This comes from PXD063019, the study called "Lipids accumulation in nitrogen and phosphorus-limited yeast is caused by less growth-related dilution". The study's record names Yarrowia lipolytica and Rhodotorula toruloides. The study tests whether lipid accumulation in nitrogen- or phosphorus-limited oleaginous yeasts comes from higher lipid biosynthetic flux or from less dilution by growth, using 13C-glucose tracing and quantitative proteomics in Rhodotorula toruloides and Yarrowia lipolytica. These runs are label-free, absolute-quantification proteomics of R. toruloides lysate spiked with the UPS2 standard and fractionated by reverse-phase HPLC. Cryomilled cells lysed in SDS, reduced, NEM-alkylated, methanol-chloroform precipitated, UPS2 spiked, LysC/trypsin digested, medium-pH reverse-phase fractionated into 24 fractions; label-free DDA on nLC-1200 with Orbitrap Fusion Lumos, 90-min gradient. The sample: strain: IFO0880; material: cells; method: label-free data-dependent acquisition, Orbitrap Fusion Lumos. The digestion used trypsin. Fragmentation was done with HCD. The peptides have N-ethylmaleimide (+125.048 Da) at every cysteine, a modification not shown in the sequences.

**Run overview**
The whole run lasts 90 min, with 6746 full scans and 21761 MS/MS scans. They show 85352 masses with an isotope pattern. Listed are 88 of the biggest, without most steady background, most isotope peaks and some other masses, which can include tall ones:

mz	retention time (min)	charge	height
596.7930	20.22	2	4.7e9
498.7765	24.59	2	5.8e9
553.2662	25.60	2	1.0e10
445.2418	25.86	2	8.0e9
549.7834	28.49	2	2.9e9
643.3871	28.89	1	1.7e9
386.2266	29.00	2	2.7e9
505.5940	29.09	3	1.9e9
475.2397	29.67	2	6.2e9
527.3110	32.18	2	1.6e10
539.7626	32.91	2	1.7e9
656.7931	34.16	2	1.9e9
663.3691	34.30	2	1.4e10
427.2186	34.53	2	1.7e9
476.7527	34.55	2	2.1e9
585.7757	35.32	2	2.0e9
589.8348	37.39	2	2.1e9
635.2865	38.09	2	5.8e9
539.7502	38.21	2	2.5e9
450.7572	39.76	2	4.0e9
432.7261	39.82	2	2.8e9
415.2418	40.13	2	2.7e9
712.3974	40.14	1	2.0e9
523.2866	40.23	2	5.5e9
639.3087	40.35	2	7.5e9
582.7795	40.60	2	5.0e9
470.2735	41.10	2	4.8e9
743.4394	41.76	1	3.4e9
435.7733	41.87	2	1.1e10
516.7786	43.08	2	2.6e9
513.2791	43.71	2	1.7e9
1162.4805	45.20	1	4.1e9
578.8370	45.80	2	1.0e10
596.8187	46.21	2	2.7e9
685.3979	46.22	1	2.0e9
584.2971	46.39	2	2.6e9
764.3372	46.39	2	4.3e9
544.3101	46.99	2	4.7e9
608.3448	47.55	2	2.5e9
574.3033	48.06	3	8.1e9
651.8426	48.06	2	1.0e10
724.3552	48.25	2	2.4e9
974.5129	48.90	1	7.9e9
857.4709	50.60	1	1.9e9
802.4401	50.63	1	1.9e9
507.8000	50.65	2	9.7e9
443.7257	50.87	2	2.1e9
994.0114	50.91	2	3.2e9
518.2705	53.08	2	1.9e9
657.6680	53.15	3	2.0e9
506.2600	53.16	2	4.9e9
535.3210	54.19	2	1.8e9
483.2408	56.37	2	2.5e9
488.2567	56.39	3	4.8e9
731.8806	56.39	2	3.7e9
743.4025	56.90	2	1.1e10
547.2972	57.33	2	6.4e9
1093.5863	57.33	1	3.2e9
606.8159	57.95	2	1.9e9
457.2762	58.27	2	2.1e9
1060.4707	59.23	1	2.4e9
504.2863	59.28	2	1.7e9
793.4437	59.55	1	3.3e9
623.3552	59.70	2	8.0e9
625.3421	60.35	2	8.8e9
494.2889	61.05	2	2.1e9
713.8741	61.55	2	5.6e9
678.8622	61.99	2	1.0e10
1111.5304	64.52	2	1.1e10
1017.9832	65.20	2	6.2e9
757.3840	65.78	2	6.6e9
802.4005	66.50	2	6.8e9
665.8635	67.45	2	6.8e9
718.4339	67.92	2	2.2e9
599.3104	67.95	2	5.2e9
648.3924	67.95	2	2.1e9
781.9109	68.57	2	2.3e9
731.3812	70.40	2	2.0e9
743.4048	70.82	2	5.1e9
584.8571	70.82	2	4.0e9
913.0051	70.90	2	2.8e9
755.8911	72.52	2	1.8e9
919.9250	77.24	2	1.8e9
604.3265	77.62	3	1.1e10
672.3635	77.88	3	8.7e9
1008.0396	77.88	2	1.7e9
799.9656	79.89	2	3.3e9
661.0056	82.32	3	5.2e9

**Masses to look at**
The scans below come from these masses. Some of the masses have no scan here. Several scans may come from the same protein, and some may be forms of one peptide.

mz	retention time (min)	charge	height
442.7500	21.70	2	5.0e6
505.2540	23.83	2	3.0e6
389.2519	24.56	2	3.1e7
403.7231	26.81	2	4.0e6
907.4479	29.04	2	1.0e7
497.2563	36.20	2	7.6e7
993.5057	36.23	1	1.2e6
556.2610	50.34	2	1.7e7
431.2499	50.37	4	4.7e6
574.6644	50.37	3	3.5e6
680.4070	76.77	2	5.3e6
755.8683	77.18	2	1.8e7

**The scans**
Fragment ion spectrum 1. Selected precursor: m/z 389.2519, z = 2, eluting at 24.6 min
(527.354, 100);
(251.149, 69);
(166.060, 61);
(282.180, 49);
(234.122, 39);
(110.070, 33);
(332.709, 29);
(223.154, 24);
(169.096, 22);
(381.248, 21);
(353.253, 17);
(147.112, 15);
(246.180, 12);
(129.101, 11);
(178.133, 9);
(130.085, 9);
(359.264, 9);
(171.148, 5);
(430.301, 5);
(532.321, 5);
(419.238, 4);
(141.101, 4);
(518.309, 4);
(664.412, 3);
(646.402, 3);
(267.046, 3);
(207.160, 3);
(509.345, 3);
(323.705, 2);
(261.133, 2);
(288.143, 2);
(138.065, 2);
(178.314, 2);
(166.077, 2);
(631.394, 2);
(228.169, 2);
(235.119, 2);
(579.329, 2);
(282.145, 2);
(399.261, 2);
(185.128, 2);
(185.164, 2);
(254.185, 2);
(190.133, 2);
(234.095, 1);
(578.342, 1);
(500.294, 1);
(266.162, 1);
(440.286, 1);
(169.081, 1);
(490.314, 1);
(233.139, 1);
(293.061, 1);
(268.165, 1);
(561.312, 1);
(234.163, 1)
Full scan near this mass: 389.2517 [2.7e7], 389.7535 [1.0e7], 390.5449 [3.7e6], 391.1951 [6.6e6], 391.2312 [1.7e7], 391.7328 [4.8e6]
Best candidate: IHPALVK
Match confidence: confident, 99%
Other contenders: none
Source protein: Succinate dehydrogenase assembly factor 2, mitochondrial (FGENESH: predicted gene_2.167, A0A0K3C913)
Marked peaks: 110.070 = imm H; 129.101 = y_1-H2O; 130.085 = y_1-NH3; 141.101 = PA-CO internal; 147.112 = y_1; 169.096 = PA internal; 185.128 = AL internal; 223.154 = a_2; 228.169 = y_2-H2O; 233.139 = b_2-H2O; 235.119 = HP internal; 246.180 = y_2; 251.149 = b_2; 282.180 = PAL internal; 332.709 = y_6++; 359.264 = y_3; 381.248 = PALV internal; 419.238 = b_4; 430.301 = y_4; 527.354 = y_5; 532.321 = b_5; 631.394 = b_6; 664.412 = y_6

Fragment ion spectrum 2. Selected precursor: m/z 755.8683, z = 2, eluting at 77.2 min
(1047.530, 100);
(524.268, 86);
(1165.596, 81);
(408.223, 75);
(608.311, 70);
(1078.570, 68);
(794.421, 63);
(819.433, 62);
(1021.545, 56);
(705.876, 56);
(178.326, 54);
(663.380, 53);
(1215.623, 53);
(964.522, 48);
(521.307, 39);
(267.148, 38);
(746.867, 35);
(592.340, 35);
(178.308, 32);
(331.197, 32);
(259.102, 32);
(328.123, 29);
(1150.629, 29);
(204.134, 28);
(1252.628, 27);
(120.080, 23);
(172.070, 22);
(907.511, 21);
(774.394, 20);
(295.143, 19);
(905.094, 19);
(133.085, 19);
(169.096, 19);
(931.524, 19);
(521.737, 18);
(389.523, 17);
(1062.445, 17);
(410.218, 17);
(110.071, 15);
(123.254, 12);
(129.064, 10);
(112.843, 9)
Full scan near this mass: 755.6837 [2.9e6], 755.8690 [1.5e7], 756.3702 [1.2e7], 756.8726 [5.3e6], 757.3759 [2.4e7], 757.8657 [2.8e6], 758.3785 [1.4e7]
Best candidate: GNSSSGGGLMAALGFGK
Match confidence: confident, 99%
Other contenders: none
Source protein: BY PROTMAP: gi|472585459|gb|EMS23013.1| Usp (Universal stress protein) family protein [Rhodosporidium toruloides NP11] gi|647399427|emb|CDR44189.1| RHTO0S09e01024g1_1 [Rhodosporidium toruloides] (FGENESH: predicted gene_11.294, A0A0K3CMM8)
Marked peaks: 120.080 = imm F; 172.070 = b_2; 204.134 = y_2; 259.102 = b_3; 328.123 = b_4-H2O; 408.223 = y_4; 521.307 = y_5; 592.340 = y_6; 663.380 = y_7; 746.867 = prec-H2O++; 794.421 = y_8; 907.511 = y_9; 964.522 = y_10; 1021.545 = y_11; 1078.570 = y_12; 1165.596 = y_13; 1252.628 = y_14

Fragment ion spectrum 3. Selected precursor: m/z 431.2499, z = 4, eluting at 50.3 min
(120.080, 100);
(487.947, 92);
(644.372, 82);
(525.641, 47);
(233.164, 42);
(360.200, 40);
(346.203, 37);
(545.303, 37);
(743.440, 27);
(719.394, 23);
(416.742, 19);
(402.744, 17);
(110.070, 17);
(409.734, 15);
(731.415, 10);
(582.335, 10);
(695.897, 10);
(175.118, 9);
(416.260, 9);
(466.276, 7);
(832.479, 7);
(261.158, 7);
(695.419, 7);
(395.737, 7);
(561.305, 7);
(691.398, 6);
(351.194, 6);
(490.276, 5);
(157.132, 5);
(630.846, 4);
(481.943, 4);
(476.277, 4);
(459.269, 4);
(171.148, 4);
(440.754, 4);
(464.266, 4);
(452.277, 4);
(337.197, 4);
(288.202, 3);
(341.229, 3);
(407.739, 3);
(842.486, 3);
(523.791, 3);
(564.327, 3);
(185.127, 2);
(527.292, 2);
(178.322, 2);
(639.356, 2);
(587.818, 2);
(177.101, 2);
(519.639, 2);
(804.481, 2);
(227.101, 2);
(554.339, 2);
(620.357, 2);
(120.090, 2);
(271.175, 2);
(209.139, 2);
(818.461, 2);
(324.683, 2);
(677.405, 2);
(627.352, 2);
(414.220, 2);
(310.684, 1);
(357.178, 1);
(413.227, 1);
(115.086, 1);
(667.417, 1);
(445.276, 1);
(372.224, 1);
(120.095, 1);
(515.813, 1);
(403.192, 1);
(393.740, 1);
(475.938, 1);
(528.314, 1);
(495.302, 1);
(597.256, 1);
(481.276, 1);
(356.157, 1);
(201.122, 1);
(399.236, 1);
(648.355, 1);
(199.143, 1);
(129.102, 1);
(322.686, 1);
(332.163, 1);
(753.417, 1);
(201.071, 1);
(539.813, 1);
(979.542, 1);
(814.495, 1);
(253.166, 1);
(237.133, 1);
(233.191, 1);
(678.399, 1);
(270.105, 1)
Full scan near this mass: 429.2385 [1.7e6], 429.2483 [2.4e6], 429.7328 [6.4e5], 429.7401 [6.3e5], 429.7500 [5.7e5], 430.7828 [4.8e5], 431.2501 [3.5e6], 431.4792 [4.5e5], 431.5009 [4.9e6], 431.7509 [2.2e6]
Best candidate: FLAIRPGSHVVEQLR
Match confidence: confident, 99%
Other contenders: none
Source protein: RHTO0S11e02938g1_1 (RHTO0S_11e02938g, A0A061BCQ2)
Marked peaks: 110.070 = imm H; 120.080 = imm F; 157.132 = LA-CO internal; 171.148 = VV-CO internal; 175.118 = y_1; 185.127 = LA internal; 199.143 = VV internal; 209.139 = HV-CO internal; 233.164 = a_2; 237.133 = HV internal; 261.158 = b_2; 271.175 = y_2-NH3; 288.202 = y_2; 322.686 = y_5++; 341.229 = AIR internal; 357.178 = VEQ internal; 372.224 = y_6++; 399.236 = y_3-NH3; 416.260 = y_3; 440.754 = y_7++; 445.276 = b_4; 464.266 = y_12+++; 487.947 = y_13+++; 490.276 = b_9++; 525.641 = y_14+++; 527.292 = y_4-H2O; 539.813 = b_10++; 545.303 = y_4; 561.305 = y_10++; 630.846 = y_11-NH3++; 639.356 = y_11++; 644.372 = y_5; 695.897 = y_12++; 731.415 = y_13++; 743.440 = y_6; 814.495 = a_8; 842.486 = b_8; 979.542 = b_9

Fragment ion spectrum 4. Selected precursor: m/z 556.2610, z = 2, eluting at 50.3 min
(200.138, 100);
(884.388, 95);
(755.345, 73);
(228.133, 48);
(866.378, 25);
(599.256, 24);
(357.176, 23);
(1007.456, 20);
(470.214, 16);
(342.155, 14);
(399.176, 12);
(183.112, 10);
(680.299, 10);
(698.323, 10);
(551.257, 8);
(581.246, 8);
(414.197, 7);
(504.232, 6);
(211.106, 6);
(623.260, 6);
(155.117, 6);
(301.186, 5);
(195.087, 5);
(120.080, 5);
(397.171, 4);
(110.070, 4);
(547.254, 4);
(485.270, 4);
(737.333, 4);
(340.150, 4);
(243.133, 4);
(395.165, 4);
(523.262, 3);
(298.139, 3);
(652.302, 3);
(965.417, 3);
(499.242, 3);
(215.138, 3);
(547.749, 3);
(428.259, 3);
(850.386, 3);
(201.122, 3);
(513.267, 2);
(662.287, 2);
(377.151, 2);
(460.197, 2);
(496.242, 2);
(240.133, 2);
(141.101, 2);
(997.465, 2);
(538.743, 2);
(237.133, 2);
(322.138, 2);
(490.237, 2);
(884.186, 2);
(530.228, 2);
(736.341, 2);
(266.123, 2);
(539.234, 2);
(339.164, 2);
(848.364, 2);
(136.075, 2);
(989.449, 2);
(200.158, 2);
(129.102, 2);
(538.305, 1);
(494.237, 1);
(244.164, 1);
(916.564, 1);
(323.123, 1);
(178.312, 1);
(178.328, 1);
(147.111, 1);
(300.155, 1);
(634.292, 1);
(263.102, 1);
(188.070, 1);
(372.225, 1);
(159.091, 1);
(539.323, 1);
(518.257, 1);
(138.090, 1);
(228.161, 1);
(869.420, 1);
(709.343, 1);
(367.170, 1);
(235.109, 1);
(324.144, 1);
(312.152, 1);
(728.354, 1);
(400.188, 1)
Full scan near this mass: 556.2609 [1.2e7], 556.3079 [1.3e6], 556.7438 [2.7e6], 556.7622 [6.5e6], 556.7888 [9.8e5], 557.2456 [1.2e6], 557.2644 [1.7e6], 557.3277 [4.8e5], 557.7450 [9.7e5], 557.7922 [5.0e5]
Best candidate: NLEGVEAGHW
Match confidence: confident, 99%
Other contenders: none
Source protein: Proteophosphoglycan (AAT19DRAFT_9020, A0A2T0AIY4)
Marked peaks: 110.070 = imm H; 159.091 = imm W; 195.087 = GH internal; 200.138 = a_2; 211.106 = b_2-NH3; 215.138 = LE-CO internal; 228.133 = b_2; 243.133 = LE internal; 266.123 = AGH internal; 300.155 = LEG internal; 324.144 = y_2-H2O; 339.164 = b_3-H2O; 340.150 = b_3-NH3; 342.155 = y_2; 357.176 = b_3; 395.165 = EAGH internal; 397.171 = b_4-NH3; 399.176 = y_3; 414.197 = b_4; 470.214 = y_4; 485.270 = a_5; 490.237 = y_9-H2O++; 496.242 = b_5-NH3; 499.242 = y_9++; 513.267 = b_5; 547.254 = prec-H2O++; 547.749 = prec-NH3++; 581.246 = y_5-H2O; 599.256 = y_5; 698.323 = y_6; 737.333 = y_7-H2O; 755.345 = y_7; 866.378 = y_8-H2O; 884.388 = y_8; 997.465 = y_9

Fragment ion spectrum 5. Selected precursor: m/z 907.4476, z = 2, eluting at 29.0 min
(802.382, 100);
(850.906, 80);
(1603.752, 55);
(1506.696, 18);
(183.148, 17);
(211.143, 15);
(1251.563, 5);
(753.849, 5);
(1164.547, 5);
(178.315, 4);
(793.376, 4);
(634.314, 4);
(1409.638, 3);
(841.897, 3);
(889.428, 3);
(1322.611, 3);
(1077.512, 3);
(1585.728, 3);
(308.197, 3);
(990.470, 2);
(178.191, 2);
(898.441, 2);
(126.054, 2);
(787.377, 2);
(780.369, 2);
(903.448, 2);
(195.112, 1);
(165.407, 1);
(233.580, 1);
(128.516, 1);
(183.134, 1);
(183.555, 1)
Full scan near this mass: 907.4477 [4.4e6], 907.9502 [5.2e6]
Best candidate: LPPPSASSSSTPAPTSSSR
Match confidence: confident, 99%
Other contenders: none
Source protein: Uncharacterized protein (FGENESH: predicted gene_4.163, A0A0K3CH61)
Marked peaks: 183.148 = a_2; 195.112 = PP internal; 211.143 = b_2; 308.197 = b_3; 634.314 = y_6; 753.849 = y_16++; 793.376 = y_17-H2O++; 802.382 = y_17++; 841.897 = y_18-H2O++; 850.906 = y_18++; 898.441 = prec-H2O++; 903.448 = y_9; 990.470 = y_10; 1077.512 = y_11; 1164.547 = y_12; 1251.563 = y_13; 1322.611 = y_14; 1409.638 = y_15; 1506.696 = y_16; 1585.728 = y_17-H2O; 1603.752 = y_17

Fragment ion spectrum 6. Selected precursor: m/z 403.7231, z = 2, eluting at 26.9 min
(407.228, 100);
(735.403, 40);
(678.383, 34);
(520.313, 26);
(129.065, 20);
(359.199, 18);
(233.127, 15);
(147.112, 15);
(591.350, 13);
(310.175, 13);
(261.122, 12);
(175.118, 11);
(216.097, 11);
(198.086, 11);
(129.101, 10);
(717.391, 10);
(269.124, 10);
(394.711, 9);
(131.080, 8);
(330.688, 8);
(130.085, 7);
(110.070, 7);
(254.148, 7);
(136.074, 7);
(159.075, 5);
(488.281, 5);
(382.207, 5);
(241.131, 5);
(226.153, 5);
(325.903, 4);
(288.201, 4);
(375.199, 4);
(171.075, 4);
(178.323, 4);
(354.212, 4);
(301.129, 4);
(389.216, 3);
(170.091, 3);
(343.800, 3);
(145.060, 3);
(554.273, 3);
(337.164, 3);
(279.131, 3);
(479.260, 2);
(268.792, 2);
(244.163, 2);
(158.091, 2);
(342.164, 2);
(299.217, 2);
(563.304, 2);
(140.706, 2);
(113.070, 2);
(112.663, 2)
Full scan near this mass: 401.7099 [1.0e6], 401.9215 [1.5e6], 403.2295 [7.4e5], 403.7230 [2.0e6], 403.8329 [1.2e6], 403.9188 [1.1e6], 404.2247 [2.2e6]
Best candidate: AGSALPYK
Match confidence: confident, 99%
Other contenders: none
Source protein: 40S ribosomal protein S13, variant (AAT19DRAFT_11141, A0A061BLG3)
Marked peaks: 129.065 = b_2; 129.101 = y_1-H2O; 130.085 = y_1-NH3; 131.080 = SA-CO internal; 136.074 = imm Y; 145.060 = GS internal; 147.112 = y_1; 159.075 = SA internal; 198.086 = b_3-H2O; 216.097 = b_3; 233.127 = PY-CO internal; 261.122 = PY internal; 269.124 = b_4-H2O; 310.175 = y_2; 330.688 = y_6-H2O++; 359.199 = y_7-H2O++; 382.207 = b_5-H2O; 389.216 = y_3-H2O; 407.228 = y_3; 479.260 = b_6-H2O; 520.313 = y_4; 591.350 = y_5; 678.383 = y_6; 717.391 = y_7-H2O; 735.403 = y_7

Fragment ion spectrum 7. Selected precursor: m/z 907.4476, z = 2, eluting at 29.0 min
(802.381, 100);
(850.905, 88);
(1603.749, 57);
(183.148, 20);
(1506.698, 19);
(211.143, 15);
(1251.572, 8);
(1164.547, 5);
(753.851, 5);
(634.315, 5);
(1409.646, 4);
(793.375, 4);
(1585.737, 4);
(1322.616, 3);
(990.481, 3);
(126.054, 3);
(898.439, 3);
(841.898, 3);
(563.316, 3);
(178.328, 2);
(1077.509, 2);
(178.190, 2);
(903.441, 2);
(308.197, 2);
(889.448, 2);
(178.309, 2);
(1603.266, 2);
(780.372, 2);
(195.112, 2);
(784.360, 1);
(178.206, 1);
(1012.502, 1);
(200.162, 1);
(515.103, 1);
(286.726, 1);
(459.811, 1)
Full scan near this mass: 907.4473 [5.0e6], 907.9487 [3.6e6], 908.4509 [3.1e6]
The same precursor as scan 5 and at about the same time. Recurring here: scan 5's y_13, y_14, y_15, y_16, y_16++, y_17, y_17++ and y_18++.
Best candidate: LPPPSASSSSTPAPTSSSR
Match confidence: confident, 99%
Other contenders: none
Source protein: Uncharacterized protein (FGENESH: predicted gene_4.163, A0A0K3CH61)
Marked peaks: 183.148 = a_2; 195.112 = PP internal; 211.143 = b_2; 308.197 = b_3; 563.316 = b_6; 634.315 = y_6; 753.851 = y_16++; 793.375 = y_17-H2O++; 802.381 = y_17++; 841.898 = y_18-H2O++; 850.905 = y_18++; 898.439 = prec-H2O++; 903.441 = y_9; 990.481 = y_10; 1012.502 = b_11; 1077.509 = y_11; 1164.547 = y_12; 1251.572 = y_13; 1322.616 = y_14; 1409.646 = y_15; 1506.698 = y_16; 1585.737 = y_17-H2O; 1603.749 = y_17

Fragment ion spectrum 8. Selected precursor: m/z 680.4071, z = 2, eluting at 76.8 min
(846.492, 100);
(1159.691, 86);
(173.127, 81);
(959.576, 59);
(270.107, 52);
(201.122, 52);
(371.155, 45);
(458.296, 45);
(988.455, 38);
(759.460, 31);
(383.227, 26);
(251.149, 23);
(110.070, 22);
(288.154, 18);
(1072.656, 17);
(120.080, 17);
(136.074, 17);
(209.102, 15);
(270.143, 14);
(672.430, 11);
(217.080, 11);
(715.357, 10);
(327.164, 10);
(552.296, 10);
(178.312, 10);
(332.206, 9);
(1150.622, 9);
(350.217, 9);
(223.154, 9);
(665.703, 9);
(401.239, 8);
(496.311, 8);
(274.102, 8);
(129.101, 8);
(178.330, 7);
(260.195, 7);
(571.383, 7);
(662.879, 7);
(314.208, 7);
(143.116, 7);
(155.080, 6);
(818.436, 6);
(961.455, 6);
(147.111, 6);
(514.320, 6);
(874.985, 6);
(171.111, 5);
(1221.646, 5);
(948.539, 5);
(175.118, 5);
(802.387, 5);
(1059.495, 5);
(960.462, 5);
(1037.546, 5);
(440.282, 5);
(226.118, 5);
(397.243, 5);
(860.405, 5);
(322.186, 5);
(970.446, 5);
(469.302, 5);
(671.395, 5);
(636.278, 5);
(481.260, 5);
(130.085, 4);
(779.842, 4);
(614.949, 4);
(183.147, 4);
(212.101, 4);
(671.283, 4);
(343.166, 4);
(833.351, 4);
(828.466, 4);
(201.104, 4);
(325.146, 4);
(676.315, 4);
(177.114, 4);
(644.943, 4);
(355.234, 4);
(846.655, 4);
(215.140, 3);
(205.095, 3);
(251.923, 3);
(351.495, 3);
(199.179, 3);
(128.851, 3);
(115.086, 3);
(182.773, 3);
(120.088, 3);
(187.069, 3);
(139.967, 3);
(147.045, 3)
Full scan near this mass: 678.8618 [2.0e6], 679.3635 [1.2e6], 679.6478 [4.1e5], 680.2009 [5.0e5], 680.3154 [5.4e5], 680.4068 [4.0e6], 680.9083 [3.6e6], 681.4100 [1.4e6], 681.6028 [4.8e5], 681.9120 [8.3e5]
Best candidate: TVSLLSSTLPTLK
Match confidence: confident, 99%
Other contenders: none
Source protein: Uncharacterized protein (FGENESH: predicted gene_7.132, A0A0K3CL04)
Marked peaks: 129.101 = y_1-H2O; 130.085 = y_1-NH3; 147.111 = y_1; 173.127 = a_2; 201.122 = b_2; 215.140 = TL internal; 260.195 = y_2; 270.143 = b_3-H2O; 288.154 = b_3; 314.208 = SLL internal; 383.227 = b_4-H2O; 401.239 = b_4; 440.282 = y_4-H2O; 458.296 = y_4; 496.311 = b_5-H2O; 514.320 = b_5; 571.383 = y_5; 671.395 = prec-H2O++; 672.430 = y_6; 759.460 = y_7; 846.492 = y_8; 959.576 = y_9; 1072.656 = y_10; 1159.691 = y_11

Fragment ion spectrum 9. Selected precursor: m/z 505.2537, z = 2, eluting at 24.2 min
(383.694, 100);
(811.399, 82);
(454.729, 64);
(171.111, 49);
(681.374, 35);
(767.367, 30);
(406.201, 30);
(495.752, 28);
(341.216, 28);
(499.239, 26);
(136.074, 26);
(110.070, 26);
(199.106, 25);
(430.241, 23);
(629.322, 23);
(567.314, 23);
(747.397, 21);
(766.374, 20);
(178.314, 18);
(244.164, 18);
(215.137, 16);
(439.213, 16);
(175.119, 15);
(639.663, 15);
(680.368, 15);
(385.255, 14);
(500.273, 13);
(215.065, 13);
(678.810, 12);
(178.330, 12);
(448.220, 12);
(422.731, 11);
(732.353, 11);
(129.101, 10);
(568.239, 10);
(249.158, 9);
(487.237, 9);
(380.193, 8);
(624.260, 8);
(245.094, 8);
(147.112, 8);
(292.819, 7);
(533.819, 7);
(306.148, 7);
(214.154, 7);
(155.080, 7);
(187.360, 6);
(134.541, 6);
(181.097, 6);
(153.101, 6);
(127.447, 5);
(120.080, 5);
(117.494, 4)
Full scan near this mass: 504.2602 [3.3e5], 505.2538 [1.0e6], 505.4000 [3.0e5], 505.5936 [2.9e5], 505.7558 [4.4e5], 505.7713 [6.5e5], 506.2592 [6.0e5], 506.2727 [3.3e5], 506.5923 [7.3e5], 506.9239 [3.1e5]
Best candidate: TPPM[Oxidation]PEPPK
Match confidence: confident, 99%
Other contenders: none
Source protein: Succinate dehydrogenase assembly factor 2, mitochondrial (FGENESH: predicted gene_2.167, A0A0K3C913)
Marked peaks: 129.101 = y_1-H2O; 147.112 = y_1; 171.111 = a_2; 181.097 = b_2-H2O; 199.106 = b_2; 244.164 = y_2; 341.216 = y_3; 406.201 = y_7++; 422.731 = y_8-CH4SO++; 454.729 = y_8++; 567.314 = y_5; 568.239 = PPM[Oxidation]PE internal; 747.397 = y_7-CH4SO; 811.399 = y_7
Another precursor seems to contribute: LEHEDLPR [z=2] - 175.119 = y_1; 380.193 = b_3; 385.255 = y_3; 624.260 = b_5; 629.322 = y_5

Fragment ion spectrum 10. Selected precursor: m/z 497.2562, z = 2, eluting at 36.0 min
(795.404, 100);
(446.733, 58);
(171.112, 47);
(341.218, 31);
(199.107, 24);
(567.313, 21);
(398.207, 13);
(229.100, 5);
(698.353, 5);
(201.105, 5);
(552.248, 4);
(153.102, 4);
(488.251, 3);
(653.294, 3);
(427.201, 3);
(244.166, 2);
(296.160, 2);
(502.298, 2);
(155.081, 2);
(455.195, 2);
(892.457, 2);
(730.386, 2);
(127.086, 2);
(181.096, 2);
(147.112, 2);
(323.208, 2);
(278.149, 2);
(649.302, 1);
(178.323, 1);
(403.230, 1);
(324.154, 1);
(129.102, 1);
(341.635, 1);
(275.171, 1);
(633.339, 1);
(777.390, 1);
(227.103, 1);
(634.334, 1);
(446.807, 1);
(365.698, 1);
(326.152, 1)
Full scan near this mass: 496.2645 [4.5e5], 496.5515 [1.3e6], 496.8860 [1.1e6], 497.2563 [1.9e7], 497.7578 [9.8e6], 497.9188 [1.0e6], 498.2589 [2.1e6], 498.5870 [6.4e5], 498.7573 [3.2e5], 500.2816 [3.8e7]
Relative to scan 9, this peptide measures about 16.00 Da lighter. Recurring here: that scan's b_2, y_1, y_2, y_3 and y_5. Moved by the same mass, divided by the ion's charge: that scan's y_7 to 795.404, y_7++ to 398.207, y_8++ to 446.733.
Best candidate: TPPMPEPPK
Match confidence: confident, 99%
Other contenders: none
Source protein: Succinate dehydrogenase assembly factor 2, mitochondrial (FGENESH: predicted gene_2.167, A0A0K3C913)
Marked peaks: 129.102 = y_1-H2O; 147.112 = y_1; 171.112 = a_2; 181.096 = b_2-H2O; 199.107 = b_2; 201.105 = PM-CO internal; 227.103 = PE internal; 229.100 = PM internal; 244.166 = y_2; 278.149 = b_3-H2O; 296.160 = b_3; 323.208 = y_3-H2O; 324.154 = PEP internal; 326.152 = PPM internal; 341.218 = y_3; 398.207 = y_7++; 427.201 = b_4; 446.733 = y_8++; 455.195 = PMPE internal; 488.251 = prec-H2O++; 552.248 = PPMPE internal; 567.313 = y_5; 649.302 = PPMPEP internal; 653.294 = b_6; 698.353 = y_6; 777.390 = y_7-H2O; 795.404 = y_7; 892.457 = y_8

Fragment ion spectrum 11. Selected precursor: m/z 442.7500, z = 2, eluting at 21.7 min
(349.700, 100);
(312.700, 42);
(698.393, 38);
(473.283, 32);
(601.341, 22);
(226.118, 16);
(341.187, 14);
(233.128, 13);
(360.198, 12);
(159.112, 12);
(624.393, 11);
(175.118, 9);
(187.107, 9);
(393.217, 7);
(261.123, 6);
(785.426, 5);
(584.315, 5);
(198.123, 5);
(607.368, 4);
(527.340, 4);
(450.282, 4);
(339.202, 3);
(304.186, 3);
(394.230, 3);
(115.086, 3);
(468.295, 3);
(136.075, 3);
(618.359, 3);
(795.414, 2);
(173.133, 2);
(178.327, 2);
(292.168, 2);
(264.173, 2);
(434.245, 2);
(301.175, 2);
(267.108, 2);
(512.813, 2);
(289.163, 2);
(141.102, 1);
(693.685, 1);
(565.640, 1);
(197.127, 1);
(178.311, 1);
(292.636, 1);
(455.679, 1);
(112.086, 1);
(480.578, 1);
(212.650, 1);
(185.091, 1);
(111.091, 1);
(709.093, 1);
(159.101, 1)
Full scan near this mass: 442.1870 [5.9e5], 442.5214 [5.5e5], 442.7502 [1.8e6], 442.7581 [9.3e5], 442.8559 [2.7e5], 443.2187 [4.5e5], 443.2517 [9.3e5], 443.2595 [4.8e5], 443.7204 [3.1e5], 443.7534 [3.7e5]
Best candidate: VSPQLANR
Match confidence: confident, 99%
Other contenders: none
Source protein: Uncharacterized protein (FGENESH: predicted gene_4.163, A0A0K3CH61)
Marked peaks: 112.086 = imm R-NH3; 159.112 = a_2; 175.118 = y_1; 185.091 = SP internal; 187.107 = b_2; 198.123 = PQ-CO internal; 226.118 = PQ internal; 289.163 = y_2; 301.175 = y_5++; 339.202 = PQL internal; 341.187 = y_6-NH3++; 349.700 = y_6++; 360.198 = y_3; 393.217 = y_7++; 473.283 = y_4; 584.315 = y_5-NH3; 601.341 = y_5; 698.393 = y_6; 785.426 = y_7

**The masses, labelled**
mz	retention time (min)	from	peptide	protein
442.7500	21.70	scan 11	VSPQLANR	Uncharacterized protein (A0A0K3CH61)
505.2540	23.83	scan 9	TPPM[Oxidation]PEPPK	Succinate dehydrogenase assembly factor 2, mitochondrial (A0A0K3C913)
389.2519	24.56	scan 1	IHPALVK	Succinate dehydrogenase assembly factor 2, mitochondrial (A0A0K3C913)
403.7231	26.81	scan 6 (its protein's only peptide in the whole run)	AGSALPYK	40S ribosomal protein S13, variant (A0A061BLG3) (rests on one peptide)
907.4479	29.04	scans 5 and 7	LPPPSASSSSTPAPTSSSR	Uncharacterized protein (A0A0K3CH61)
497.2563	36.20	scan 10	TPPMPEPPK	Succinate dehydrogenase assembly factor 2, mitochondrial (A0A0K3C913)
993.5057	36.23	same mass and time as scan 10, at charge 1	TPPMPEPPK	Succinate dehydrogenase assembly factor 2, mitochondrial (A0A0K3C913)
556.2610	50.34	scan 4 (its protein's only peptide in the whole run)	NLEGVEAGHW	Proteophosphoglycan (A0A2T0AIY4) (rests on one peptide)
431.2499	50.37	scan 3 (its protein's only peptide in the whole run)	FLAIRPGSHVVEQLR	RHTO0S11e02938g1_1 (A0A061BCQ2) (rests on one peptide)
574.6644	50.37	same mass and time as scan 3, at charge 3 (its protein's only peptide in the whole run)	FLAIRPGSHVVEQLR	RHTO0S11e02938g1_1 (A0A061BCQ2) (rests on one peptide)
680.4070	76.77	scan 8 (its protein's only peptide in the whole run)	TVSLLSSTLPTLK	Uncharacterized protein (A0A0K3CL04) (rests on one peptide)
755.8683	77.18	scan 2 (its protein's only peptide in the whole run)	GNSSSGGGLMAALGFGK	BY PROTMAP: gi|472585459|gb|EMS23013.1| Usp (Universal stress protein) family protein [Rhodosporidium toruloides NP11] gi|647399427|emb|CDR44189.1| RHTO0S09e01024g1_1 [Rhodosporidium toruloides] (A0A0K3CMM8) (rests on one peptide)

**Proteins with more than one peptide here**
- Scans 1, 9 and 10: 2 peptides of Succinate dehydrogenase assembly factor 2, mitochondrial (FGENESH: predicted gene_2.167, A0A0K3C913). These scans cover residues 43-49 and 67-75 of its 245 residues.
- Scans 5, 7 and 11: 2 peptides of Uncharacterized protein (FGENESH: predicted gene_4.163, A0A0K3CH61). These scans cover residues 23-41 and 235-242 of its 429 residues.